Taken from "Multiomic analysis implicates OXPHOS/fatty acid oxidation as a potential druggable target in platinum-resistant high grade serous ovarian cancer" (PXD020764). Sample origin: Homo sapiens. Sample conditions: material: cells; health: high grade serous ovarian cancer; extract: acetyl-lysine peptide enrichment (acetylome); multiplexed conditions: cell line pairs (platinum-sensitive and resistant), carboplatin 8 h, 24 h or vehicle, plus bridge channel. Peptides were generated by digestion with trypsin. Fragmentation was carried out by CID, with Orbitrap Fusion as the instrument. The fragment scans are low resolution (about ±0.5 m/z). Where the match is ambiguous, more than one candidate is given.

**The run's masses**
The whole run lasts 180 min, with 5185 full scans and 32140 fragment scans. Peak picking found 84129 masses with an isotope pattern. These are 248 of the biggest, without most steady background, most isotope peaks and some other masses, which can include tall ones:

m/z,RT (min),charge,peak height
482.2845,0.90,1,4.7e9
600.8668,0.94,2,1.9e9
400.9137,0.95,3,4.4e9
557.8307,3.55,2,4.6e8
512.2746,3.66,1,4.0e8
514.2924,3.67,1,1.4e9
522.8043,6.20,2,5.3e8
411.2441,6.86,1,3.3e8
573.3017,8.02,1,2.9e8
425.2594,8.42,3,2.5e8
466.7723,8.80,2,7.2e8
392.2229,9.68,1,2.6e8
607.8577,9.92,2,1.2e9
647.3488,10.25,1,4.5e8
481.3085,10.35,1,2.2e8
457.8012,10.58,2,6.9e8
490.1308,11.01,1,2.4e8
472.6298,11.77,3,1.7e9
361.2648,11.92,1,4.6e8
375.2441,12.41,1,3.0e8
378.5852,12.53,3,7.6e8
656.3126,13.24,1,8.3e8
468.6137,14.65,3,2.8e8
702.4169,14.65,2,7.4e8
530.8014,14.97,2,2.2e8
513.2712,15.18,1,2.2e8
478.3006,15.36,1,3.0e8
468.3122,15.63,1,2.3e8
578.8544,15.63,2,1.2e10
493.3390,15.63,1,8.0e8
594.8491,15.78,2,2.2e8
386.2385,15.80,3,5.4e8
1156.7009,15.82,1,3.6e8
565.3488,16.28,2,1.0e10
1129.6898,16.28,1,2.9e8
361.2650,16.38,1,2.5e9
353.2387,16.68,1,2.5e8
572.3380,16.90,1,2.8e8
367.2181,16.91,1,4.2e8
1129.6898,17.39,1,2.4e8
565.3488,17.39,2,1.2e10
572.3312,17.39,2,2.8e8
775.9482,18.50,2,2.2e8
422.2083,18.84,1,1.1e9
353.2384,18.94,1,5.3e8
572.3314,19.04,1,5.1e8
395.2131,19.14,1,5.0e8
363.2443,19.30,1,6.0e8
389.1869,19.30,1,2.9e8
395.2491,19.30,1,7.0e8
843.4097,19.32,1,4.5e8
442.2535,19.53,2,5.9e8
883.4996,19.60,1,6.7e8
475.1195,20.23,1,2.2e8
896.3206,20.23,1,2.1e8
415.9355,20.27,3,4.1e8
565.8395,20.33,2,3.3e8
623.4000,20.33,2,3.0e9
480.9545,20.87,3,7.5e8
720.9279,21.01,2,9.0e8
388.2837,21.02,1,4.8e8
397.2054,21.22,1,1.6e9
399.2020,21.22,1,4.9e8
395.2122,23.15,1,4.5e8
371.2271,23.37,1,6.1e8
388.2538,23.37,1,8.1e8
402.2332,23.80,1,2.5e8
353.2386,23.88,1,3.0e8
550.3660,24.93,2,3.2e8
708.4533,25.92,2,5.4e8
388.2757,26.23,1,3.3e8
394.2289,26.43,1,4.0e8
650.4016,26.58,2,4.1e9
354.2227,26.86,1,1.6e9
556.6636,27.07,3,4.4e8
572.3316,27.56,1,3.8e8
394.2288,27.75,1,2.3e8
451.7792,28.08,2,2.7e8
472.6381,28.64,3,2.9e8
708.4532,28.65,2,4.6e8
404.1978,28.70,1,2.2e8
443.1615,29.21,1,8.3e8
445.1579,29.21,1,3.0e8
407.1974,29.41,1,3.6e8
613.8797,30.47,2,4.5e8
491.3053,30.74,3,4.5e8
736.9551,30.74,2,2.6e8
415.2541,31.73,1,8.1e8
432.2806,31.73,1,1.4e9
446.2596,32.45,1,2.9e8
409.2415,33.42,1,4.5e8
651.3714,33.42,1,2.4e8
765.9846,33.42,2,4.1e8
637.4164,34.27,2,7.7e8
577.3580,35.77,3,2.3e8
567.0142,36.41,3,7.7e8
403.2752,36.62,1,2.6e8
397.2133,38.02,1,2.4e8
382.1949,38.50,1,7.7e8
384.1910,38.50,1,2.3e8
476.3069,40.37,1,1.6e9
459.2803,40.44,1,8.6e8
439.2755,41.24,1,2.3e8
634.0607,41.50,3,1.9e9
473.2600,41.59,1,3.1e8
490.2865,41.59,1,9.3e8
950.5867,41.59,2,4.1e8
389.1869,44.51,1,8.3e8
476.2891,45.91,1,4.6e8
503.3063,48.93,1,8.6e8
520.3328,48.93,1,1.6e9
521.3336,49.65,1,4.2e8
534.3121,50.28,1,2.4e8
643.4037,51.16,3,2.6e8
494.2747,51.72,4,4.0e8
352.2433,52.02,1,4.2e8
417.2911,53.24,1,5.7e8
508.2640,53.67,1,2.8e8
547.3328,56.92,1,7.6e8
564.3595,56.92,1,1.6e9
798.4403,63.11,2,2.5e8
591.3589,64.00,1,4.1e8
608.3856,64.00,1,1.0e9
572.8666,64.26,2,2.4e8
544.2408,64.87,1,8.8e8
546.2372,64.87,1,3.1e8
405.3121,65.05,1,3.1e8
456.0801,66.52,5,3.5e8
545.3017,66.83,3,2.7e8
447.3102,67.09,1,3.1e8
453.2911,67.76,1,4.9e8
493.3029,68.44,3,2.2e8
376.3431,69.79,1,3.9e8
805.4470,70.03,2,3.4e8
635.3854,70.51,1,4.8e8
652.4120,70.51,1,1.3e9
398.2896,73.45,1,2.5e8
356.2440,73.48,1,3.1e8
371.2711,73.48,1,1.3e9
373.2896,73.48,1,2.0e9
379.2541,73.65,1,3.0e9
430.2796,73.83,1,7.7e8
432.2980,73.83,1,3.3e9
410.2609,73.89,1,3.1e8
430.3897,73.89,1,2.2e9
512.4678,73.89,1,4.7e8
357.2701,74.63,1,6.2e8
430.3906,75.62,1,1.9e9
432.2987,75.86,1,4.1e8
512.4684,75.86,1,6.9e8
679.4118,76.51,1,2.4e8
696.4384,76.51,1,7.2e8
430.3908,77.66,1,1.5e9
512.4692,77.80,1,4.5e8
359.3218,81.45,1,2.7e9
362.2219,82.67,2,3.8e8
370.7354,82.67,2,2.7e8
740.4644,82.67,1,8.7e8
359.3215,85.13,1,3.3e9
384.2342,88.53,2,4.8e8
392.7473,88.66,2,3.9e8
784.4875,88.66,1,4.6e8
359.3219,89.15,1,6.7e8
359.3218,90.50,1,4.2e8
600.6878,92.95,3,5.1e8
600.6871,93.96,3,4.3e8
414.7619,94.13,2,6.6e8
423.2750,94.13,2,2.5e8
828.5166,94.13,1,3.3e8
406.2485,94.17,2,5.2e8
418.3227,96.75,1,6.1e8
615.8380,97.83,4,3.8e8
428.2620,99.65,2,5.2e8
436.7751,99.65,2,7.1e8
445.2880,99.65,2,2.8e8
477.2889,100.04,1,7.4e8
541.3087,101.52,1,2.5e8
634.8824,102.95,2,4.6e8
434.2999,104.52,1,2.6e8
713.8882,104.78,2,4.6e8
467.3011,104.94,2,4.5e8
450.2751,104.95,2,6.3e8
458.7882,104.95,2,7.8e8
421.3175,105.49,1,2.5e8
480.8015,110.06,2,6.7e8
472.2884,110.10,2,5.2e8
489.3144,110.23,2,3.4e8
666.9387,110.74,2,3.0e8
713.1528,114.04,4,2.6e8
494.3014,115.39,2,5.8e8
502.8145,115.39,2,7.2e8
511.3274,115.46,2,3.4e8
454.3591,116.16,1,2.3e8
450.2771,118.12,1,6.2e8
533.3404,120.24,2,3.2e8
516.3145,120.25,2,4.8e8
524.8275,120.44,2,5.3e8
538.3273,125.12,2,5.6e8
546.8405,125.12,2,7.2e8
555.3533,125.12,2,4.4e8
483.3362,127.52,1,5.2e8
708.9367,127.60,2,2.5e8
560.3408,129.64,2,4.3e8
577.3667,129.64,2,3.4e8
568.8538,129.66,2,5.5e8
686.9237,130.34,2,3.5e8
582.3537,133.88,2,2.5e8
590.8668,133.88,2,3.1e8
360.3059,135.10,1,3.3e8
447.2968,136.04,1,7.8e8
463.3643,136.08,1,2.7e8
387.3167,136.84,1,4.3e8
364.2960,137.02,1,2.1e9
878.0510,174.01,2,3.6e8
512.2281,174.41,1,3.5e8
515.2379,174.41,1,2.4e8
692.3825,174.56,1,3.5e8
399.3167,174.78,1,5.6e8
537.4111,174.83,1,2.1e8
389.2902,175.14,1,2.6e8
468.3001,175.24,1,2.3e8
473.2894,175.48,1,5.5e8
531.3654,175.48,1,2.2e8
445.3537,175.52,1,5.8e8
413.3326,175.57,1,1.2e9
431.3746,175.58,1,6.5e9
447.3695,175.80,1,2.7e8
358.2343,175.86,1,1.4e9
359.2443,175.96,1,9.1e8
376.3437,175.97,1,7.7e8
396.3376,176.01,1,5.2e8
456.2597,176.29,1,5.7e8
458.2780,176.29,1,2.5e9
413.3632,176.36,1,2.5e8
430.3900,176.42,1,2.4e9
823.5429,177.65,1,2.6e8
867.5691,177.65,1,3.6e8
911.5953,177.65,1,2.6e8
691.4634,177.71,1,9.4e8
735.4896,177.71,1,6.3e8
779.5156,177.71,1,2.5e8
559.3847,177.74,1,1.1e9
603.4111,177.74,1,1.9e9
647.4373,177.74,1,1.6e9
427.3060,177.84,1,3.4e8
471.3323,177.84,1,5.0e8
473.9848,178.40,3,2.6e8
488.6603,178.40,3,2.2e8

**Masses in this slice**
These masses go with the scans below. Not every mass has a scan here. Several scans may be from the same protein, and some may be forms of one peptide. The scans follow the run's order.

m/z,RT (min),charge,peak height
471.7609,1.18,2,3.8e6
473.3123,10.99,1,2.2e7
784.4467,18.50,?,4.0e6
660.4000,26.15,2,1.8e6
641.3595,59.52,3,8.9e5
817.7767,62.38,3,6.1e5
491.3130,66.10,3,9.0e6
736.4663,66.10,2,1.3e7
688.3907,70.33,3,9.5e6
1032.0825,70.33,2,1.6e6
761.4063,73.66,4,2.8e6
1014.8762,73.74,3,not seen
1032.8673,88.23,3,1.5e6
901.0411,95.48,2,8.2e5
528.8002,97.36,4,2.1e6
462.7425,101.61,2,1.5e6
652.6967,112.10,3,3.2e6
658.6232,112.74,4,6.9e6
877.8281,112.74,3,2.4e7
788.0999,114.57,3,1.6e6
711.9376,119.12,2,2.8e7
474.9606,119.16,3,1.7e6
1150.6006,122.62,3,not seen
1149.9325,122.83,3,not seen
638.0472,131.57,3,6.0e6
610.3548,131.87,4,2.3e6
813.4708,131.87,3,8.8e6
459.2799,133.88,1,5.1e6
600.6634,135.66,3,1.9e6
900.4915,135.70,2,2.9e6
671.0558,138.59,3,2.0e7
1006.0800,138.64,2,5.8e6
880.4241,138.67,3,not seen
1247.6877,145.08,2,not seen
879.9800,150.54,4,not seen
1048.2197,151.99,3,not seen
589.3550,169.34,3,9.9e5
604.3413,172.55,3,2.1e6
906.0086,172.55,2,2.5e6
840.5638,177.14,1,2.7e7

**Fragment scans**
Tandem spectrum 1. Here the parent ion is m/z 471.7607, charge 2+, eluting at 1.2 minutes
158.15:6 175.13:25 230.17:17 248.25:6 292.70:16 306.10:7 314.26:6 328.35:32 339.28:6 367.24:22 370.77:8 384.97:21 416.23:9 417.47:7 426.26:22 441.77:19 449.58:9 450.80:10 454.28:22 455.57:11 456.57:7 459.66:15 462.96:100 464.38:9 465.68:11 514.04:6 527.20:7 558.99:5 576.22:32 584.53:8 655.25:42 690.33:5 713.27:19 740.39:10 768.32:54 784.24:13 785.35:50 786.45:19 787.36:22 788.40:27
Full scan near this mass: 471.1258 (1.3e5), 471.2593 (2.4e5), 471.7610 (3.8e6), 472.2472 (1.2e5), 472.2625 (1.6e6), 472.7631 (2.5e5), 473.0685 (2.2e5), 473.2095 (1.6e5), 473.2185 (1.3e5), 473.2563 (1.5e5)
Ion assignments: no assignments
Putative IDs: no peptide assigned

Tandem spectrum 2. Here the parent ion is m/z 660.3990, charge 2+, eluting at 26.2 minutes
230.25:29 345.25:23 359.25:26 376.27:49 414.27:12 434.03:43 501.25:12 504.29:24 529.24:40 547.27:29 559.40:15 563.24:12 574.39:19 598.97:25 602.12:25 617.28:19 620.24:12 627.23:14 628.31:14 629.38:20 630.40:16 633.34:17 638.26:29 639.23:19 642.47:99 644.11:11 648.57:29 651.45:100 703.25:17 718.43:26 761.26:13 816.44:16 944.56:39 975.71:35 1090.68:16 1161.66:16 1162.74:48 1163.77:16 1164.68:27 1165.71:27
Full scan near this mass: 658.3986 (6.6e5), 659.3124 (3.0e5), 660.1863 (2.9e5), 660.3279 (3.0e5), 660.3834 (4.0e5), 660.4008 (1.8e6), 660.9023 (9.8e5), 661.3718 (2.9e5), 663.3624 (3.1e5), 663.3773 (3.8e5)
Ion assignments:
345.25 b1
359.25 y1-NH3
376.27 y1
414.27 b2-H2O
504.29 y2
574.39 a3
602.12 b3
617.28 y3
651.45 precursor-H2O^2
703.25 b4
718.43 y4
816.44 b5
944.56 b6
975.71 y6
Putative IDs:
1. (tmt)-DSK(ac)TIQK(tmt) - strong, 95%
Source protein: AF4/FMR2 family member 4 (AFF4, Q9UHB7)

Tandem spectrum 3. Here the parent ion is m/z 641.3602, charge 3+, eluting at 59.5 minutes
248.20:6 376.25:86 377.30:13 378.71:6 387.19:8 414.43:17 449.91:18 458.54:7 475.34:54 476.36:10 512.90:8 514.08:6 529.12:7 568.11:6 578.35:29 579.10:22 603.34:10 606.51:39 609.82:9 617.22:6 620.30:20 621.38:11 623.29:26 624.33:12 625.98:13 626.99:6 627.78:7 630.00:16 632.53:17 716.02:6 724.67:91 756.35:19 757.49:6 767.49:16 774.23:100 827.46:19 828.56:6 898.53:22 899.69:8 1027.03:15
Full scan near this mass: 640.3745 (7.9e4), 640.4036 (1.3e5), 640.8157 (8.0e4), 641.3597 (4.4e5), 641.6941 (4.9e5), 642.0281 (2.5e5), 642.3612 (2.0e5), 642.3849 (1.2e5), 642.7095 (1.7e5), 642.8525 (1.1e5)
Ion assignments:
376.25 y1
377.30 y1 iso1
378.71 b4^2
414.43 b5^2
449.91 b6^2
475.34 y2
476.36 y2 iso1
512.90 y6^2
578.35 b8^2
620.30 y3-H2O
724.67 b10^2
756.35 b4
757.49 b4 iso1
767.49 y4
774.23 b11^2
827.46 b5
828.56 b5 iso1
898.53 b6
899.69 b6 iso1
Putative IDs:
1. (tmt)-ENLK(ac)AAQEEYVK(tmt) - very strong, 99%
Source protein: Fructose-bisphosphate aldolase A (ALDOA, P04075)

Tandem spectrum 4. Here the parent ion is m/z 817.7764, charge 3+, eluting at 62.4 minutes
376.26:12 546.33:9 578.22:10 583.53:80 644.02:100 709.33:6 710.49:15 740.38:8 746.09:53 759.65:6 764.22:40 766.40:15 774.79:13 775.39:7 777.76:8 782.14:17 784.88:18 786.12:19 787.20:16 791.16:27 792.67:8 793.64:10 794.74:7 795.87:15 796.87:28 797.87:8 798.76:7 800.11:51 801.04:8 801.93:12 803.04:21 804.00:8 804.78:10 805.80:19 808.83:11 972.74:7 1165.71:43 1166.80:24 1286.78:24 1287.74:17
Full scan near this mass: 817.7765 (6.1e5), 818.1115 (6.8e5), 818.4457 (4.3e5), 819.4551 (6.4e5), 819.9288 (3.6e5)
Ion assignments:
376.26 y1
546.33 y2
578.22 b10-H2O^2
583.53 y8^2
644.02 b11^2
709.33 y3
766.40 y4
972.74 b8
1165.71 y8
1166.80 y8 iso1
1286.78 b11
1287.74 b11 iso1
Putative IDs:
1. (tmt)-VSPASSVDSNIPSSQGYK(ac)K(tmt) - strong, 90%
Source protein: AF4/FMR2 family member 4 (AFF4, Q9UHB7)

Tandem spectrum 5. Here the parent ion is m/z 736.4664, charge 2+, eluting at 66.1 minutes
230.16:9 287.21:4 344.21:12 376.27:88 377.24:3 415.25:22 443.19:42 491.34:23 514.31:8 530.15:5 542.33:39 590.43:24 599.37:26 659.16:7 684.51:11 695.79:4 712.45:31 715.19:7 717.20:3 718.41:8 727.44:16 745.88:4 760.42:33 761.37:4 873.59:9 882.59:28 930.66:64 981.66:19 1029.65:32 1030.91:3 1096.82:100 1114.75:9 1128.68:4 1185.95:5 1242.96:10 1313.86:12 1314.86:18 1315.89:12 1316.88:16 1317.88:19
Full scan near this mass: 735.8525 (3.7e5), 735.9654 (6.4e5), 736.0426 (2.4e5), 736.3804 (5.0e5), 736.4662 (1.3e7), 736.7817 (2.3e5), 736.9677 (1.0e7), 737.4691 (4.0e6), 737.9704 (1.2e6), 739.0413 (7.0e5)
Ion assignments:
287.21 b1
344.21 b2
376.27 y1
377.24 y1 iso1
415.25 a3
443.19 b3
491.34 y2
514.31 a4
542.33 b4
590.43 y3
599.37 b5
684.51 a6
712.45 b6
727.44 precursor-H2O^2
760.42 y4
761.37 y4 iso1
873.59 y5
882.59 b7
930.66 y6
981.66 b8
1029.65 y7
1096.82 b9
1128.68 y8
Putative IDs:
1. (tmt)-GGVVGIK(ac)VDK(tmt) - very strong, 99%
Source protein: Fructose-bisphosphate aldolase A (ALDOA, P04075)

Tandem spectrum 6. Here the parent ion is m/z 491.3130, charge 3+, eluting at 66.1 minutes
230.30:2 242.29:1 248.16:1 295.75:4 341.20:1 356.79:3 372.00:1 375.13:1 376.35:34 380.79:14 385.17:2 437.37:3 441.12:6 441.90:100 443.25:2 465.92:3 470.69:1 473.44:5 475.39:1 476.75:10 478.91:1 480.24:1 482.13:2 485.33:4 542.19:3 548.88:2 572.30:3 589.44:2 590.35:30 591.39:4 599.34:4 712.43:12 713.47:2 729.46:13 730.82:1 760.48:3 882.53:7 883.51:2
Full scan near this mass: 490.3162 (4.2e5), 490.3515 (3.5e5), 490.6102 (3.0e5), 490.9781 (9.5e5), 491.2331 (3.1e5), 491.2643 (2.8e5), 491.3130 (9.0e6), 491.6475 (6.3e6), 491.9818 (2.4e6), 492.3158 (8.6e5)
Same neutral mass as scan 5, at another charge and at about the same time. Recurring here: scan 5's b4, b5, b6, b7, y1, y3 and y4.
Ion assignments:
295.75 y3^2
356.79 b6^2
376.35 y1
380.79 y4^2
437.37 y5^2
441.90 b7^2
465.92 y6^2
485.33 precursor-H2O^3
542.19 b4
548.88 b9^2
572.30 y3-H2O
590.35 y3
591.39 y3 iso1
599.34 b5
712.43 b6
713.47 b6 iso1
760.48 y4
882.53 b7
883.51 b7 iso1
Putative IDs:
1. (tmt)-GGVVGIK(ac)VDK(tmt) - very strong, 99%
Source protein: Fructose-bisphosphate aldolase A (ALDOA, P04075)

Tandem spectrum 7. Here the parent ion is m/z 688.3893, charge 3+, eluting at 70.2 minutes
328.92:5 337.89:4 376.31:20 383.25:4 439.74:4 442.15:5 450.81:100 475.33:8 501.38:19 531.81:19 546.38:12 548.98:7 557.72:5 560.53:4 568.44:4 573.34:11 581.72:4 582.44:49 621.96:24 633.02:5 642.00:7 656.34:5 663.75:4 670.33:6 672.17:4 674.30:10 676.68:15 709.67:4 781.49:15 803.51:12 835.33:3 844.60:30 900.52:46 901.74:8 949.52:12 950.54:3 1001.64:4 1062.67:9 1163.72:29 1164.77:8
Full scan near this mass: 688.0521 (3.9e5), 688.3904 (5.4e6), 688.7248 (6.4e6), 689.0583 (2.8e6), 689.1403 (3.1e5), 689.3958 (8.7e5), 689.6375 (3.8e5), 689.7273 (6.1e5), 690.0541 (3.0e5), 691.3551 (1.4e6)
Ion assignments:
337.89 y3^2
376.31 y1
450.81 y5^2
475.33 b6^2
501.38 y6^2
531.81 b7^2
546.38 y2
548.98 y7-H2O^2
557.72 y7^2
573.34 b8-H2O^2
582.44 b8^2
621.96 b9-H2O^2
633.02 y9-H2O^2
642.00 y9^2
781.49 b4
803.51 y4
844.60 b12^2
900.52 y5
949.52 b6
950.54 b6 iso1
1001.64 y6
1062.67 b7
1163.72 b8
1164.77 b8 iso1
Putative IDs:
1. (tmt)-PYQYPALTPEQK(ac)K(tmt) - very strong, 99%
Source protein: Fructose-bisphosphate aldolase A (ALDOA, P04075)

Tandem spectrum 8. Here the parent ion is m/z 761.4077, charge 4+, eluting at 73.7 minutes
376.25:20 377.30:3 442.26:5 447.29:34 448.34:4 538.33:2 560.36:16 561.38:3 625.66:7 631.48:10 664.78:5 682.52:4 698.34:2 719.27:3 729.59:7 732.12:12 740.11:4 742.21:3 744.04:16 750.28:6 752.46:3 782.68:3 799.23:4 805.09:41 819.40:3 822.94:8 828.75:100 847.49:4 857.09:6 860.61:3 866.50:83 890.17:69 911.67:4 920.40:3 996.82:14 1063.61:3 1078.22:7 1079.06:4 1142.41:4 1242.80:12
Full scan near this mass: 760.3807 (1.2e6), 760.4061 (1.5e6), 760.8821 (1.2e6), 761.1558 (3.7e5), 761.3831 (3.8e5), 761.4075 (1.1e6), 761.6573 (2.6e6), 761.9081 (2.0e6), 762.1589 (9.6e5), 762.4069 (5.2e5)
Ion assignments:
376.25 y1
377.30 y1 iso1
447.29 y2
448.34 y2 iso1
560.36 y3
561.38 y3 iso1
631.48 y4
682.52 b10^2
732.12 b11^2
805.09 b18^3
828.75 b19^3
866.50 b20^3
890.17 b21^3
911.67 b14^2
996.82 b15^2
1078.22 b16^2
Putative IDs:
1. (tmt)-HHAAYVNNLNVTEEK(ac)YQEALAK(tmt) - very strong, 99%
Source protein: Superoxide dismutase [Mn], mitochondrial (SOD2, P04179)

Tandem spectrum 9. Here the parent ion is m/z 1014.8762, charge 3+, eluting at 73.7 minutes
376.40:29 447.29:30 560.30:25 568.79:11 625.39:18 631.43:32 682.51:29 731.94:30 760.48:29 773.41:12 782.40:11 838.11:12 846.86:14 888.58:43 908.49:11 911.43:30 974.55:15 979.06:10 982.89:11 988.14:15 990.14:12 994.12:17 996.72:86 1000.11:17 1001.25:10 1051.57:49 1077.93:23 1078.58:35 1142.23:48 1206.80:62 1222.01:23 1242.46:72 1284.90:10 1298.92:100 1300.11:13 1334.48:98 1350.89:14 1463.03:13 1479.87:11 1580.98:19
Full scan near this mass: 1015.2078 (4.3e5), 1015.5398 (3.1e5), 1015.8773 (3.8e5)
The same neutral mass as scan 8, at another charge and at about the same time. The peaks in common include scan 8's b11^2, b14^2, b15^2, b16^2, y1, y2, y3 and y4.
Ion assignments:
376.40 y1
447.29 y2
560.30 y3
568.79 b8^2
625.39 b9^2
631.43 y4
682.51 b10^2
731.94 b11^2
760.48 y5
773.41 b12-H2O^2
838.11 b13-H2O^2
846.86 b13^2
888.58 y6
908.49 b6
911.43 b14^2
996.72 b15^2
1051.57 y7
1077.93 b16^2
1142.23 b17^2
1206.80 b18^2
1242.46 b19^2
1298.92 b20^2
1334.48 b21^2
1350.89 y9
1479.87 y10
1580.98 y11
Putative IDs:
1. (tmt)-HHAAYVNNLNVTEEK(ac)YQEALAK(tmt) - very strong, 99%
Source protein: Superoxide dismutase [Mn], mitochondrial (SOD2, P04179)

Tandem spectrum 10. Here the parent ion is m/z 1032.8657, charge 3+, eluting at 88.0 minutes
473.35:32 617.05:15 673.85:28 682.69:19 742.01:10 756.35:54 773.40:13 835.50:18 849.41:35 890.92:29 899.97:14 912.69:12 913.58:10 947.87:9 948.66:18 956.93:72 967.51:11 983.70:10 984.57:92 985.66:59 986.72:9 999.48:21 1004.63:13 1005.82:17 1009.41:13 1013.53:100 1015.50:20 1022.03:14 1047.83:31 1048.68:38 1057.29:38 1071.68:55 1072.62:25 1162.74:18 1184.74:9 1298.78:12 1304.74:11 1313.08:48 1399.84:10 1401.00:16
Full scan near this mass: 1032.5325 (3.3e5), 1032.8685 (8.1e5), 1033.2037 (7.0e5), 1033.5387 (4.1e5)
Ion assignments:
473.35 y2
756.35 b12^2
773.40 y6
849.41 b13^2
890.92 b14-H2O^2
899.97 b14^2
956.93 b15^2
984.57 y8
985.66 y8 iso1
999.48 a8
1004.63 b16-H2O^2
1009.41 b8-H2O
1013.53 b16^2
1057.29 b17^2
1071.68 y9
1072.62 y9 iso1
1162.74 b19^2
1184.74 y10
1298.78 y11
1313.08 b23^2
1399.84 y12
Putative IDs:
1. (tmt)-FN(deam)GGGHINHSIFWTNLSPNGGGEPK(tmt) - moderate, 75%
2. (tmt)-FNGGGHIN(deam)HSIFWTNLSPNGGGEPK(tmt) - very weak, 10%
Source protein: Superoxide dismutase [Mn], mitochondrial (SOD2, P04179)

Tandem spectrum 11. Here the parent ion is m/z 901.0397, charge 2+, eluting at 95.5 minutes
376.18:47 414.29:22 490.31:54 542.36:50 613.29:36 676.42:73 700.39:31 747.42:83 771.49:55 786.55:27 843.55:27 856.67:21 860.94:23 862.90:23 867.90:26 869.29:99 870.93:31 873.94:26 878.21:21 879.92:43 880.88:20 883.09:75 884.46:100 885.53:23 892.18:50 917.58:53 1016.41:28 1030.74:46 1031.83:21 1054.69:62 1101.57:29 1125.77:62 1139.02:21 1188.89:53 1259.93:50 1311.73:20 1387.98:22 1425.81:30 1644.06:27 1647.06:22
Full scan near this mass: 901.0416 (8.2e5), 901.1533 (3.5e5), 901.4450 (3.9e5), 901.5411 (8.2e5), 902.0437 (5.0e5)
Ion assignments:
376.18 y1
414.29 b2
490.31 y3
542.36 b3
613.29 b4
676.42 y4
700.39 b5
747.42 y5
771.49 b6
884.46 b7
885.53 b7 iso1
892.18 precursor-H2O^2
917.58 y6
1030.74 y7
1031.83 y7 iso1
1054.69 b8
1101.57 y8
1125.77 b9
1188.89 y9
1259.93 y10
1311.73 b10
1387.98 y11
1425.81 b12
Putative IDs:
1. (tmt)-ALQASALK(ac)AWGGK(tmt) - very strong, 99%
Source protein: Fructose-bisphosphate aldolase A (ALDOA, P04075)

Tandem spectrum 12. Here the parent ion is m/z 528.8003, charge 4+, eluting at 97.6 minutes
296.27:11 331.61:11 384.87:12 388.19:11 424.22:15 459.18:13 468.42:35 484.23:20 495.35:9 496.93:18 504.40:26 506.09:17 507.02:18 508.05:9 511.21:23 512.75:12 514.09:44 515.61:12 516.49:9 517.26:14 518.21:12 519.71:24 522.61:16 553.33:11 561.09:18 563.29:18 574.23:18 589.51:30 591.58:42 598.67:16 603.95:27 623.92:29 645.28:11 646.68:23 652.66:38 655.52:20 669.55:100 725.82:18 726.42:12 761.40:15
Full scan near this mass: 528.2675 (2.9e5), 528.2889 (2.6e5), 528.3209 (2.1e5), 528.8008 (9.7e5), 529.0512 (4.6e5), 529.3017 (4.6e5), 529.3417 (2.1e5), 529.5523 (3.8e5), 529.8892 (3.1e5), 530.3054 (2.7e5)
Ion assignments:
388.19 b4^2 or y6^2
468.42 y7^2
496.93 y8^2
504.40 b6^2
553.33 y9^2
561.09 b7^2
589.51 b8^2
591.58 y4
603.95 y10^2
669.55 y11^2 or b9^2
725.82 y12^2 or b10^2
761.40 b11^2
Putative IDs:
1. (tmt)-RLYIMTLGC(cam)LAPYRR - very strong, 99%
Source protein: N-alpha-acetyltransferase 50 (NAA50, Q9GZZ1)

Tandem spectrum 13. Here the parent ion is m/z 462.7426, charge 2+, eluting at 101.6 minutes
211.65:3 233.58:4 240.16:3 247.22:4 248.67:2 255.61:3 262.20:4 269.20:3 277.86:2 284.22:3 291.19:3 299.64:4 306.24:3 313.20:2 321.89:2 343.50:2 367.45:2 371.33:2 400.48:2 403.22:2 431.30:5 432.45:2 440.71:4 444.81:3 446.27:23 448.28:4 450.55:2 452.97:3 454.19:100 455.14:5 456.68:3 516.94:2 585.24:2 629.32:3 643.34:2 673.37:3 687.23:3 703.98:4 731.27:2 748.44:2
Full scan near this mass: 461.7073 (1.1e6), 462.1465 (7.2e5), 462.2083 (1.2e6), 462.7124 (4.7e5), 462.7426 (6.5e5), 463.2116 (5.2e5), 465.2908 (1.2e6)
Ion assignments: no assignments
Putative IDs: unknown

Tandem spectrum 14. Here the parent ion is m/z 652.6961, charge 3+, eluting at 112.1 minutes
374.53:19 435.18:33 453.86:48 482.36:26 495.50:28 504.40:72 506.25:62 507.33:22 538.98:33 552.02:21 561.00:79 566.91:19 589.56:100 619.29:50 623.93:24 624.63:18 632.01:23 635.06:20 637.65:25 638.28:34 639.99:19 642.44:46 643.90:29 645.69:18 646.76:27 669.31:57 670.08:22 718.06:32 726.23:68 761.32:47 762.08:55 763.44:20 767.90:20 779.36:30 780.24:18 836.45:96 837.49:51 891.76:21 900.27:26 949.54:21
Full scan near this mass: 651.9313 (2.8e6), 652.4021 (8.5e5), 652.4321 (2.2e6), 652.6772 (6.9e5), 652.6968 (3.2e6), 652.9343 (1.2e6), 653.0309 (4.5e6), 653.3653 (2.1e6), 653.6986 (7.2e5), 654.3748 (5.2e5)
Compared with scan 12, this peptide measures about 156.11 Da lighter. Shared peaks include that scan's b6^2, b7^2 and b8^2. Moved by the same mass: that scan's y4 to 435.18 (y3 here).
Ion assignments:
435.18 y3
453.86 b5^2
482.36 b2-NH3
504.40 b6^2
506.25 y4
507.33 y4 iso1
552.02 b7-H2O^2
561.00 b7^2
589.56 b8^2
619.29 y5
646.76 precursor-H2O^3
669.31 b9^2
726.23 b10^2
761.32 y6-H2O or b11^2
779.36 y6
780.24 y6 iso1
836.45 y7
837.49 y7 iso1
891.76 b13^2
949.54 y8
Putative IDs:
1. (tmt)-RLYIMTLGC(cam)LAPYR - very strong, 99%
Source protein: N-alpha-acetyltransferase 50 (NAA50, Q9GZZ1)

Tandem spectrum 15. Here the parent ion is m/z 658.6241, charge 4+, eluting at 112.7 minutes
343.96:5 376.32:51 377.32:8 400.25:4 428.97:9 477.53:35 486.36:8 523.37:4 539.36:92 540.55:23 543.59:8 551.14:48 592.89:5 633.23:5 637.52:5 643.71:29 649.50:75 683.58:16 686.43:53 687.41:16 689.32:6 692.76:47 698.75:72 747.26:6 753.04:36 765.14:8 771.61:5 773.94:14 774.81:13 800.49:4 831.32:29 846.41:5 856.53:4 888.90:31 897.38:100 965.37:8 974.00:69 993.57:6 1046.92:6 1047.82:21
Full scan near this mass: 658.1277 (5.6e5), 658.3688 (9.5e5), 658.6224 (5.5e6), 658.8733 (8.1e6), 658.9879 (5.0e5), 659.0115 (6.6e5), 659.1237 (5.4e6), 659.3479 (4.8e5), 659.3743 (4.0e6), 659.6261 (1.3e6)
Ion assignments:
343.96 y3^2
376.32 y1
377.32 y1 iso1
428.97 y4^2
477.53 b6^2
486.36 y5^2
539.36 y2
540.55 y2 iso1
543.59 y6^2
551.14 b7^2
643.71 b14-H2O^3 or b14-NH3^3
683.58 b10-H2O^2
686.43 y3
687.41 y3 iso1
692.76 b10^2
698.75 b15^3
753.04 b16^3
765.14 b11-H2O^2
773.94 b11^2
856.53 y4
888.90 b13^2
974.00 b14^2
Putative IDs:
1. (tmt)-RLNQVIFPVSYNDK(ac)FYK(tmt) - very strong, 99%
Source protein: N-alpha-acetyltransferase 50 (NAA50, Q9GZZ1)

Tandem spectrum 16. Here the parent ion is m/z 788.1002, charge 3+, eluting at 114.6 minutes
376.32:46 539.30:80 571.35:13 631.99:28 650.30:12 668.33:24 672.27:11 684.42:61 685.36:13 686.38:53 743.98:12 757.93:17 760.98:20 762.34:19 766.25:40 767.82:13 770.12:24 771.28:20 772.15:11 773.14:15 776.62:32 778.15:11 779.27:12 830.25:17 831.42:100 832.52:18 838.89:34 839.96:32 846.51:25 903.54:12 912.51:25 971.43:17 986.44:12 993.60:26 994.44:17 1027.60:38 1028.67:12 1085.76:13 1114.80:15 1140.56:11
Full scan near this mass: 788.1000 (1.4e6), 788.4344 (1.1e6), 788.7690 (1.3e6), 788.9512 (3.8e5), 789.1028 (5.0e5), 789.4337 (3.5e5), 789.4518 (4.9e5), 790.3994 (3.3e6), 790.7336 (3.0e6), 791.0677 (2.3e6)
Compared with scan 15, this peptide measures about 269.19 Da lighter. Recurring here: scan 15's y1, y2 and y3.
Ion assignments:
376.32 y1
539.30 y2
571.35 b3
668.33 y8^2 or y3-H2O
684.42 b4
685.36 b4 iso1
686.38 y3
766.25 y10^2
831.42 b5
832.52 b5 iso1
838.89 b12^2
903.54 b13-H2O^2
912.51 b13^2
971.43 y5
1027.60 b7
1028.67 b7 iso1
Putative IDs:
1. (tmt)-NQVIFPVSYNDK(ac)FYK(tmt) - very strong, 99%
Source protein: N-alpha-acetyltransferase 50 (NAA50, Q9GZZ1)

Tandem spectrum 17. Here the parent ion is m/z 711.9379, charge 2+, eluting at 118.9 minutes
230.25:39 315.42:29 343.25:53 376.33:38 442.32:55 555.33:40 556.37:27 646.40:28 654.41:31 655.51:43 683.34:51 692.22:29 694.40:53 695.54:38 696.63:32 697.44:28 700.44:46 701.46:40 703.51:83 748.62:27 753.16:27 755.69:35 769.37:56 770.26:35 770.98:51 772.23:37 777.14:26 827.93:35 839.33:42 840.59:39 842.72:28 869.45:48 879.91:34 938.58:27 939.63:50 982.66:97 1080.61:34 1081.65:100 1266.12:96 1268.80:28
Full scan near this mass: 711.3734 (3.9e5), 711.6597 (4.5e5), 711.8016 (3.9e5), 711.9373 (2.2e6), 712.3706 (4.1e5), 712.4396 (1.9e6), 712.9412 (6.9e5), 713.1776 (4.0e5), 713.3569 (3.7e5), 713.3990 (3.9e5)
Ion assignments:
315.42 a1
343.25 b1
442.32 b2
555.33 b3
654.41 b4
655.51 y5
769.37 y6
770.26 y6 iso1
938.58 b7
1080.61 y9
Putative IDs:
1. (tmt)-LVLVNAVYFR - very strong, 99%
Source protein: Serpin B6 (SERPINB6, P35237)

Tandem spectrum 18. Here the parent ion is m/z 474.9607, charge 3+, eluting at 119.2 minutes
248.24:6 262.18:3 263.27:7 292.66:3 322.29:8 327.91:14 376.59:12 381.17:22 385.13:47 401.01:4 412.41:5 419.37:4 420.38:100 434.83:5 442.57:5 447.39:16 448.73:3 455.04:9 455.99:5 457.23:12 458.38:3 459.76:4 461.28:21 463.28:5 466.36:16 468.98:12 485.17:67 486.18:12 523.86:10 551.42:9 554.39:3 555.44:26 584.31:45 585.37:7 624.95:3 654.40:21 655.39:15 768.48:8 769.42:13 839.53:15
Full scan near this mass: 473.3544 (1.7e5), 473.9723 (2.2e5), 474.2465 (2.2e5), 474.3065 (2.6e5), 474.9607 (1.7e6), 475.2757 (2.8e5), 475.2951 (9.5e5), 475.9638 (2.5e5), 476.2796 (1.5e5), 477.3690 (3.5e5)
The same neutral mass as scan 17, at another charge and at about the same time. Recurring here: scan 17's b3, b4 and y6.
Ion assignments:
292.66 y4^2
322.29 y2
327.91 b4^2 or y5^2
385.13 y6^2 or b5^2
420.38 b6^2
434.83 y7^2
468.98 precursor-H2O^3
485.17 y3
486.18 y3 iso1
551.42 b8^2
555.44 b3
584.31 y4
585.37 y4 iso1
624.95 b9^2
654.40 b4
768.48 b5
769.42 y6
839.53 b6
Putative IDs:
1. (tmt)-LVLVNAVYFR - very strong, 99%
Source protein: Serpin B6 (SERPINB6, P35237)

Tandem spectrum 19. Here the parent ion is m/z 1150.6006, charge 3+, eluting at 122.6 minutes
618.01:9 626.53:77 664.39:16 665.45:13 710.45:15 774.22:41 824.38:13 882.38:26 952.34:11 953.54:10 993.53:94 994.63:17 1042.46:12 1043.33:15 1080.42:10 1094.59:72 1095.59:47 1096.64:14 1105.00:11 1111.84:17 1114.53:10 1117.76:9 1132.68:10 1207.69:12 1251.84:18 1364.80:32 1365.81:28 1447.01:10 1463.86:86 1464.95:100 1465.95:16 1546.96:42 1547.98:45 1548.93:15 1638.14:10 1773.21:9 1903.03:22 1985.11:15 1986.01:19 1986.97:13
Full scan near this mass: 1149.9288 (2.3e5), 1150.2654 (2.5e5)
Ion assignments:
626.53 b9^2
664.39 b4
710.45 y5
774.22 y13^2
824.38 b5
882.38 y7
1042.46 y18^2
1094.59 y9
1095.59 y9 iso1
1207.69 y10
1364.80 b10
1365.81 b10 iso1
1463.86 b11
1546.96 y13
1547.98 y13 iso1
1985.11 y17
1986.01 y17 iso1
Putative IDs:
1. (tmt)-YASIC(cam)QQNGIVPIVEPEILPDGDHDLK(ac)R via the M+2 peak - strong, 90%
Source protein: Fructose-bisphosphate aldolase A (ALDOA, P04075) (or a close relative)

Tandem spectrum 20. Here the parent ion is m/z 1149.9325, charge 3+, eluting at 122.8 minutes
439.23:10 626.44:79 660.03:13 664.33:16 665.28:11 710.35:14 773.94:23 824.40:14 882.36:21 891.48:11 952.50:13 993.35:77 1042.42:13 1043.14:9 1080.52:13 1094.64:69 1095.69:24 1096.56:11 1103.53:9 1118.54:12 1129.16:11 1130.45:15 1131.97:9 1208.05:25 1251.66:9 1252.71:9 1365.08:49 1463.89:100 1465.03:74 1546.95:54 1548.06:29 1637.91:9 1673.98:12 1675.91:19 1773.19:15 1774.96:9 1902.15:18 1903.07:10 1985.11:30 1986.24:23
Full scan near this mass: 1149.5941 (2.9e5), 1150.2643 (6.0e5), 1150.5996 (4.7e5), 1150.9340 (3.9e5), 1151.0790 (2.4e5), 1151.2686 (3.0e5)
Ion assignments:
626.44 b9^2
664.33 b4
710.35 y5
773.94 y13^2
824.40 b5
882.36 y7
952.50 b6
993.35 y17^2
1042.42 y18^2
1080.52 b7
1094.64 y9
1095.69 y9 iso1
1251.66 b9
1463.89 b11
1465.03 b11 iso1
1546.95 y13
1548.06 y13 iso1
1673.98 b13
1675.91 y14
1773.19 b14
1774.96 y15
1902.15 b15
1903.07 b15 iso1
1985.11 y17
1986.24 y17 iso1
Putative IDs:
1. (tmt)-YASIC(cam)QQNGIVPIVEPEILPDGDHDLK(ac)R - very strong, 99%
Source protein: Fructose-bisphosphate aldolase A (ALDOA, P04075) (or a close relative)

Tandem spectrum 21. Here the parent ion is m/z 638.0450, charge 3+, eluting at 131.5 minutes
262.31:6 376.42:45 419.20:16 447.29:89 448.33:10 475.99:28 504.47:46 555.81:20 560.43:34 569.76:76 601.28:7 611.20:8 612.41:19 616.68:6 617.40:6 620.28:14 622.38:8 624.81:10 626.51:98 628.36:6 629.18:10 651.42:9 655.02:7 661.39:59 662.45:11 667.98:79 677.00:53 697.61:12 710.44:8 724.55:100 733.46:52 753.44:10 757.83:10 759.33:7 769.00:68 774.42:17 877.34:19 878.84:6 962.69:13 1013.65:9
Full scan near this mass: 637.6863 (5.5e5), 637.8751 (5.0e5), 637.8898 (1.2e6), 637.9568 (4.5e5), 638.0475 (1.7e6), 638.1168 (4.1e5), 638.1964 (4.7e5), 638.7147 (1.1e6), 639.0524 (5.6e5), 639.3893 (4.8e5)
Ion assignments:
376.42 y1
419.20 b5^2
447.29 y2
448.33 y2 iso1
475.99 b6^2
504.47 b7^2
560.43 y3
569.76 b8^2
617.40 b9-H2O^2
622.38 y9-H2O^2
626.51 b9^2
651.42 b4
661.39 y4
662.45 y4 iso1
667.98 b10-H2O^2
677.00 b10^2
724.55 b11-H2O^2
733.46 b11^2
769.00 b12^2
774.42 y5
962.69 y7
Putative IDs:
1. (tmt)-NLGHWLGMITLAK(tmt) - very strong, 99%
Source protein: CCR4-NOT transcription complex subunit 1 (CNOT1, A5YKK6)

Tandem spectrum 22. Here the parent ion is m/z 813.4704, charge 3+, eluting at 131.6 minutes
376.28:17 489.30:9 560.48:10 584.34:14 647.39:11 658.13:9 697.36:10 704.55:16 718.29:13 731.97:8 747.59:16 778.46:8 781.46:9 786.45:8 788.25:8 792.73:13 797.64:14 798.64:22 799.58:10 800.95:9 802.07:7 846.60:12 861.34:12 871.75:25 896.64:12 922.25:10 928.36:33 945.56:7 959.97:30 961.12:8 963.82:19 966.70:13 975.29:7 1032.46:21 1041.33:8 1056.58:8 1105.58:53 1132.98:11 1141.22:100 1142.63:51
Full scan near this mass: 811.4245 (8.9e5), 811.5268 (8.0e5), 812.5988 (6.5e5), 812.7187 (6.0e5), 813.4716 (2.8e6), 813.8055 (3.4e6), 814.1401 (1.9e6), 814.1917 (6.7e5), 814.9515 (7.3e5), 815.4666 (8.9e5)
Ion assignments:
376.28 y1
489.30 y2
560.48 y3
584.34 b3
647.39 y4
697.36 b4
718.29 y5
747.59 y12^2
798.64 b5
799.58 b5 iso1
846.60 y6
861.34 b13^2
871.75 y14^2
896.64 b14^2
928.36 y15^2
945.56 b6
959.97 y7
961.12 y7 iso1
963.82 y16^2
966.70 b16-H2O^2
1032.46 b7 or b17^2
1056.58 y17^2
Putative IDs:
1. (tmt)-PWALTFSYGRALQASALK(tmt) - very strong, 99%
Source protein: Fructose-bisphosphate aldolase A (ALDOA, P04075)

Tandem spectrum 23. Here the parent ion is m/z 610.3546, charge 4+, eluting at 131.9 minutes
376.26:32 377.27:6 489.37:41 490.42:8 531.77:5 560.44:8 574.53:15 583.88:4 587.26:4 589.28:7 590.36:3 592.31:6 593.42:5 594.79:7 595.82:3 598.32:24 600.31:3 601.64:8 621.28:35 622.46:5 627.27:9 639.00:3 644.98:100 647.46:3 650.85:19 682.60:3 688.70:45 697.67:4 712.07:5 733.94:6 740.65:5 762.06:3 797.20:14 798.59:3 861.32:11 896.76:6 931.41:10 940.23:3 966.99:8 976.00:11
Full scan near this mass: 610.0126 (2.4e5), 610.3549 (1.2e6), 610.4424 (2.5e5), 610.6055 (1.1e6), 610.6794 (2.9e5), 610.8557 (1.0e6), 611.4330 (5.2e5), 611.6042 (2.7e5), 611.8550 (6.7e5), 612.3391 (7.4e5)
The same neutral mass as scan 22, in a different charge state and at about the same time. Recurring here: that scan's b5, b13^2, b14^2, y1, y2, y3 and y4.
Ion assignments:
376.26 y1
377.27 y1 iso1
489.37 y2
490.42 y2 iso1
560.44 y3
627.27 b9^2
647.46 y4
740.65 b11^2
797.20 b12^2
798.59 b5
861.32 b13^2
896.76 b14^2
931.41 b15-H2O^2 or b15-NH3^2
940.23 b15^2
976.00 b16^2
Putative IDs:
1. (tmt)-PWALTFSYGRALQASALK(tmt) - very strong, 99%
Source protein: Fructose-bisphosphate aldolase A (ALDOA, P04075)

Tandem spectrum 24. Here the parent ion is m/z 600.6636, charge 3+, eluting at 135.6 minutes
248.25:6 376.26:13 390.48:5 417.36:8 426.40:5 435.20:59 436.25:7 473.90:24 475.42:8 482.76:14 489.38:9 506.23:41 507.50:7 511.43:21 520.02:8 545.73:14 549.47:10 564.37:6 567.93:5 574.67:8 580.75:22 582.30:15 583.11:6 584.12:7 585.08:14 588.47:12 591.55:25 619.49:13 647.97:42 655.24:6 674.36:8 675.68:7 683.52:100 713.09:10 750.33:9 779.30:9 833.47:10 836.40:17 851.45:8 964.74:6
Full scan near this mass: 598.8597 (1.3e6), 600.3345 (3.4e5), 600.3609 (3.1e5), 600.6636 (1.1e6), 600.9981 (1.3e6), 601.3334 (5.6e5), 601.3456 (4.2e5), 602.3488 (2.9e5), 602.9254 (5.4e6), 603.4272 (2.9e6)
Against scan 14, this peptide measures about 156.10 Da lighter. The peaks in common include scan 14's y3, y6 and y7. Shifted by that mass, divided by the ion's charge: scan 14's b7^2 to 482.76 (b6^2 here), b8^2 to 511.43 (b7^2 here).
Ion assignments:
390.48 y6^2
435.20 y3
436.25 y3 iso1
473.90 b6-H2O^2
475.42 y8^2
482.76 b6^2
506.23 y4 or b2
511.43 b7^2
582.30 b8-H2O^2 or y10-H2O^2
591.55 y10^2 or b8^2
619.49 b3 or y5
647.97 y11^2 or b9^2
674.36 b10-H2O^2
683.52 b10^2
750.33 b4
779.30 y6
833.47 b5-H2O
836.40 y7
851.45 b5
Putative IDs:
1. (tmt)-LYIMTLGC(cam)LAPYR - very strong, 99%
Source protein: N-alpha-acetyltransferase 50 (NAA50, Q9GZZ1)

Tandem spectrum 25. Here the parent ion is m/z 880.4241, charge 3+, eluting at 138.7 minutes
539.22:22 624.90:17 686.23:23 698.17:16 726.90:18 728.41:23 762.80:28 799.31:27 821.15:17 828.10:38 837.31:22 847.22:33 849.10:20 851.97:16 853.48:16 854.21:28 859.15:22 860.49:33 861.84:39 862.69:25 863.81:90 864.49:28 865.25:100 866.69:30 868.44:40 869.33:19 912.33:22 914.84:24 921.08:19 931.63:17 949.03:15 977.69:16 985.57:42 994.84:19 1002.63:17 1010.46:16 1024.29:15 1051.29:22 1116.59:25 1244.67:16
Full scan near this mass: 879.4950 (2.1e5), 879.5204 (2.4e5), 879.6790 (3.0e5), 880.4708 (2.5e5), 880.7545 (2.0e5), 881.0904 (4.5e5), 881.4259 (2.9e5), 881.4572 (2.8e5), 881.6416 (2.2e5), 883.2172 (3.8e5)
Ion assignments:
539.22 y4
624.90 b9^2
686.23 y5
726.90 b11^2
728.41 b4
762.80 b12^2
799.31 y6
828.10 b13^2
865.25 b5
921.08 b14^2
977.69 b15^2
985.57 y7
1051.29 b16^2
1116.59 y8 or b8-H2O
1244.67 y10
Putative IDs:
1. (tmt)-LQEQHPDGNFGAMWLFFGC(cam)R - very strong, 99%
Source protein: Methionine synthase reductase (MTRR, Q9UBK8)

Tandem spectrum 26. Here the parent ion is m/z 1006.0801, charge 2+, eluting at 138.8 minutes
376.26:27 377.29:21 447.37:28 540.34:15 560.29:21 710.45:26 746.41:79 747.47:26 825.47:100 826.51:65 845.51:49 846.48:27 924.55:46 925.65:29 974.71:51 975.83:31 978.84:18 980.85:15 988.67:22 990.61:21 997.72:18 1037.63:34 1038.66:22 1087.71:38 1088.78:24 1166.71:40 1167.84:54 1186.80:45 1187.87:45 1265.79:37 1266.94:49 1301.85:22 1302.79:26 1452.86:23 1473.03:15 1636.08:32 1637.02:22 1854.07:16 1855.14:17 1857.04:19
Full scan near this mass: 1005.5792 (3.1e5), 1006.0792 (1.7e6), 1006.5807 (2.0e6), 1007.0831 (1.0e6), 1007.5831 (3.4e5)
Ion assignments:
376.26 y1
377.29 b1
447.37 y2
540.34 b2
560.29 y3
710.45 b3
746.41 y5
747.47 y5 iso1
825.47 b4
826.51 b4 iso1
845.51 y6
846.48 y6 iso1
924.55 b5
925.65 b5 iso1
974.71 y7
975.83 y7 iso1
1037.63 b6
1038.66 b6 iso1
1087.71 y8
1088.78 y8 iso1
1166.71 b7
1186.80 y9
1265.79 b8
1301.85 y10
1636.08 b12
1637.02 b12 iso1
Putative IDs:
1. (tmt)-FYK(ac)DVLEVGELAK(tmt) - very strong, 99%
Source protein: N-alpha-acetyltransferase 50 (NAA50, Q9GZZ1)

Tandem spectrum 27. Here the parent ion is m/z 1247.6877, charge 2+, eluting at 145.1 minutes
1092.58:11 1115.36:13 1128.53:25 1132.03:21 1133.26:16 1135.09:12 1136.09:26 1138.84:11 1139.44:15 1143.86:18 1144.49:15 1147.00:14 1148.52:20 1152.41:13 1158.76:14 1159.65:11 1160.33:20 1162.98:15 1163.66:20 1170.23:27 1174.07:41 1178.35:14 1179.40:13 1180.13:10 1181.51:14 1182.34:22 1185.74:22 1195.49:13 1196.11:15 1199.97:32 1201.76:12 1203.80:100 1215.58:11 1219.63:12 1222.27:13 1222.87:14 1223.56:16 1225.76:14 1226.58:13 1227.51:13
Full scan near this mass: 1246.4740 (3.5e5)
Ion assignments: no assignments
Putative IDs:
1. (tmt)-LTAASVGVQGSGWGWLGFNK(tmt) via the M+1 peak - weak, 60%
2. (tmt)-RPEASSPARPSK(tmt)HSVGSER via the M+1 peak - very weak, 10%
Source protein: Superoxide dismutase [Mn], mitochondrial (SOD2, P04179), if the peptide is right

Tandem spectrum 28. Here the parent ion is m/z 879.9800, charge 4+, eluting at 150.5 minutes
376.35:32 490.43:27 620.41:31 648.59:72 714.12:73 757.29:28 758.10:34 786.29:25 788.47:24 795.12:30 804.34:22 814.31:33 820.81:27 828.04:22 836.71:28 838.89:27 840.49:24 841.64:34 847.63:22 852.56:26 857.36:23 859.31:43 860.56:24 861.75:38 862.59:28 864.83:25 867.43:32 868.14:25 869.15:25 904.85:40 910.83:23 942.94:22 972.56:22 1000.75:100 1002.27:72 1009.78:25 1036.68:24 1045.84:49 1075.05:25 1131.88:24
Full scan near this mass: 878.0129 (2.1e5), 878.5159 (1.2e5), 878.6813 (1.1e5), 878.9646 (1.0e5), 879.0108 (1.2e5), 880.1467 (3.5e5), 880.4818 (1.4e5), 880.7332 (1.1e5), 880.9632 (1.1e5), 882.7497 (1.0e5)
Ion assignments:
376.35 y1
490.43 y2
788.47 y5
814.31 b15^2
1002.27 y17^2
1036.68 y18-H2O^2
1045.84 y18^2
Putative IDs:
1. (tmt)-TVPPAVTGITFLSGGQSEEEASINLNAINK(tmt) via the M+1 peak - weak, 50%
Source protein: Fructose-bisphosphate aldolase A (ALDOA, P04075), if the peptide is right

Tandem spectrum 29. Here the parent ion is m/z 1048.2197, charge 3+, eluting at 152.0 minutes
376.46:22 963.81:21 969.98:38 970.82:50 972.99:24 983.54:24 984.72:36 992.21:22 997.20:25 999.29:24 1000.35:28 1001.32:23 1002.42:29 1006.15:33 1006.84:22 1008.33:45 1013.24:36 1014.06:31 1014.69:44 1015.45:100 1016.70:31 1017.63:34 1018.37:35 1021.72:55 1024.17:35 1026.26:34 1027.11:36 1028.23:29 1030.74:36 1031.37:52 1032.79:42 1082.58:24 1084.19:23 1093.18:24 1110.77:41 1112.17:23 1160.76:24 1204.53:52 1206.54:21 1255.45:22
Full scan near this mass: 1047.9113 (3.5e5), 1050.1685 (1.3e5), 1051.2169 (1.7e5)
Ion assignments:
376.46 y1
969.98 b15^2
992.21 y15^2
1018.37 b16^2
1112.17 y18-H2O^2
1160.76 b9
1204.53 y9
Putative IDs:
1. (tmt)-LMSELVSNGVQIYQFPTDDDTIAK(tmt) - weak, 60%
Source protein: Septin-10 (SEPTIN10, Q9P0V9), if the peptide is right

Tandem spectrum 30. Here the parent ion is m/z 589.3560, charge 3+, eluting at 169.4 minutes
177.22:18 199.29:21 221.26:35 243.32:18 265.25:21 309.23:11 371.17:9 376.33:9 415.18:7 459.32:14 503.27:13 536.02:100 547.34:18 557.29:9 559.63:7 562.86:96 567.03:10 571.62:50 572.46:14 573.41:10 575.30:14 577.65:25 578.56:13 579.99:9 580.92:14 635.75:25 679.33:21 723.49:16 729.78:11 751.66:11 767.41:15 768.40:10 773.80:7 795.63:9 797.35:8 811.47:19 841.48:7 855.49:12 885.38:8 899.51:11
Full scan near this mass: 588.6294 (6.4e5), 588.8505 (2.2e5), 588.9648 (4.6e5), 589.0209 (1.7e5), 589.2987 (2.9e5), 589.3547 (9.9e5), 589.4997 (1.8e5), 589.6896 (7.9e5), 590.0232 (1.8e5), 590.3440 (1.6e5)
Ion assignments: no assignments
Putative IDs: unassigned

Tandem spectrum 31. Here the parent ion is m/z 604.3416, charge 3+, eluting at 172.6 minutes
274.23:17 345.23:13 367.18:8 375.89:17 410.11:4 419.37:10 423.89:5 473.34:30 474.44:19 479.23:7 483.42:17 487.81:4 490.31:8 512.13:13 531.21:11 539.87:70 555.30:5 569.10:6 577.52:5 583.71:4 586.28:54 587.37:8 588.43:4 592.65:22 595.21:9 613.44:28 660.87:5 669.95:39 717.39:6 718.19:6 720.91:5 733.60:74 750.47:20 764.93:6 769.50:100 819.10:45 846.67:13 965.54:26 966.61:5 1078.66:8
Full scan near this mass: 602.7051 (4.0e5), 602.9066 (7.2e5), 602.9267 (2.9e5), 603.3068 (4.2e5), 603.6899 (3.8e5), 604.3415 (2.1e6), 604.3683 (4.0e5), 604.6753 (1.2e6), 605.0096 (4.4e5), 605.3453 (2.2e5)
Ion assignments:
274.23 y2
345.23 y3
367.18 y6^2
375.89 b4^2
419.37 b5^2
423.89 y7^2
473.34 y4
483.42 b6^2
487.81 y8^2
490.31 b2
539.87 b7^2
586.28 y5
587.37 y5 iso1
613.44 b8^2
660.87 b9-H2O^2
669.95 b9^2
733.60 y6
750.47 b4
769.50 b11^2
819.10 b12^2
846.67 y7
965.54 b6
966.61 b6 iso1
1078.66 b7
Putative IDs:
1. (tmt)-MELFSQLFIQAVR - very strong, 99%
Source protein: Cancer-related nucleoside-triphosphatase (NTPCR, Q9BSD7)

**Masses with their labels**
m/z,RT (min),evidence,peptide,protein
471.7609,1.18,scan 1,unlabelled,-
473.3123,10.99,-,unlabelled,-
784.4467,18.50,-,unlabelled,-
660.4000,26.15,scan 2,(tmt)-DSK(ac)TIQK(tmt),AFF4
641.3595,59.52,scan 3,(tmt)-ENLK(ac)AAQEEYVK(tmt),ALDOA
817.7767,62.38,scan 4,(tmt)-VSPASSVDSNIPSSQGYK(ac)K(tmt),AFF4
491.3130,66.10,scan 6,(tmt)-GGVVGIK(ac)VDK(tmt),ALDOA
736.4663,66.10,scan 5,(tmt)-GGVVGIK(ac)VDK(tmt),ALDOA
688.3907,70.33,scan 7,(tmt)-PYQYPALTPEQK(ac)K(tmt),ALDOA
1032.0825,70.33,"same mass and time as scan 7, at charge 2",(tmt)-PYQYPALTPEQK(ac)K(tmt),ALDOA
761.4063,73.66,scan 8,(tmt)-HHAAYVNNLNVTEEK(ac)YQEALAK(tmt),SOD2
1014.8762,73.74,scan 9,(tmt)-HHAAYVNNLNVTEEK(ac)YQEALAK(tmt),SOD2
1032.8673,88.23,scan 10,(tmt)-FN(deam)GGGHINHSIFWTNLSPNGGGEPK(tmt) (site uncertain),SOD2
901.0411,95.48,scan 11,(tmt)-ALQASALK(ac)AWGGK(tmt),ALDOA
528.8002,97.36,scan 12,(tmt)-RLYIMTLGC(cam)LAPYRR,NAA50
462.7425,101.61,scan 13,unlabelled,-
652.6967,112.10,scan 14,(tmt)-RLYIMTLGC(cam)LAPYR,NAA50
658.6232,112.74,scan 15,(tmt)-RLNQVIFPVSYNDK(ac)FYK(tmt),NAA50
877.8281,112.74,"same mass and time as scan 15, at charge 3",(tmt)-RLNQVIFPVSYNDK(ac)FYK(tmt),NAA50
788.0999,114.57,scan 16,(tmt)-NQVIFPVSYNDK(ac)FYK(tmt),NAA50
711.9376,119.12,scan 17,(tmt)-LVLVNAVYFR,SERPINB6
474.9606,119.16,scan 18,(tmt)-LVLVNAVYFR,SERPINB6
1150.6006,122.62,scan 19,(tmt)-YASIC(cam)QQNGIVPIVEPEILPDGDHDLK(ac)R via the M+2 peak,ALDOA (or a close relative)
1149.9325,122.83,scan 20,(tmt)-YASIC(cam)QQNGIVPIVEPEILPDGDHDLK(ac)R,ALDOA (or a close relative)
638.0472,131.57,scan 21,(tmt)-NLGHWLGMITLAK(tmt),CNOT1
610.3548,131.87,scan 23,(tmt)-PWALTFSYGRALQASALK(tmt),ALDOA
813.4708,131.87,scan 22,(tmt)-PWALTFSYGRALQASALK(tmt),ALDOA
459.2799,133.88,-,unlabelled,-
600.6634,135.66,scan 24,(tmt)-LYIMTLGC(cam)LAPYR,NAA50
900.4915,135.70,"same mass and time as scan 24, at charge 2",(tmt)-LYIMTLGC(cam)LAPYR,NAA50
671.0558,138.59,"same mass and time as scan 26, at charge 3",(tmt)-FYK(ac)DVLEVGELAK(tmt),NAA50
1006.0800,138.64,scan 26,(tmt)-FYK(ac)DVLEVGELAK(tmt),NAA50
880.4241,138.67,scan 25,(tmt)-LQEQHPDGNFGAMWLFFGC(cam)R,MTRR
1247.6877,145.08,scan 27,(tmt)-LTAASVGVQGSGWGWLGFNK(tmt) via the M+1 peak (uncertain),"SOD2, if the peptide is right"
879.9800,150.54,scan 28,(tmt)-TVPPAVTGITFLSGGQSEEEASINLNAINK(tmt) via the M+1 peak (uncertain),"ALDOA, if the peptide is right"
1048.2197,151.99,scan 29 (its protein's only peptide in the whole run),(tmt)-LMSELVSNGVQIYQFPTDDDTIAK(tmt) (uncertain),"SEPTIN10, if the peptide is right (rests on one peptide)"
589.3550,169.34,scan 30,unlabelled,-
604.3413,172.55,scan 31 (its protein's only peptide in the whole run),(tmt)-MELFSQLFIQAVR,NTPCR (rests on one peptide)
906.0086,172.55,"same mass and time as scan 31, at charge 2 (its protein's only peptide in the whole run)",(tmt)-MELFSQLFIQAVR,NTPCR (rests on one peptide)
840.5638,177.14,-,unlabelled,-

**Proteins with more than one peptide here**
- Scans 2 and 4: 2 peptides of AF4/FMR2 family member 4 (AFF4, Q9UHB7). These scans cover residues 486-504 and 532-538 of its 1163 residues.
- Scans 3, 5, 6, 7, 11, 19, 20, 22 and 23: 6 peptides of Fructose-bisphosphate aldolase A (ALDOA, P04075). These scans cover residues 2-14, 102-111, 174-201, 295-317 and 319-330 of its 364 residues. 1 of the peptides could also come from a close relative. Scan 28 may belong here too.
- Scans 8, 9 and 10: 2 peptides of Superoxide dismutase [Mn], mitochondrial (SOD2, P04179). These scans cover residues 54-75 and 90-114 of its 222 residues. Scan 27 may belong here too.
- Scans 12, 14, 15, 16, 24 and 26: 6 peptides of N-alpha-acetyltransferase 50 (NAA50, Q9GZZ1). These scans cover residues 21-47 and 71-85 of its 169 residues.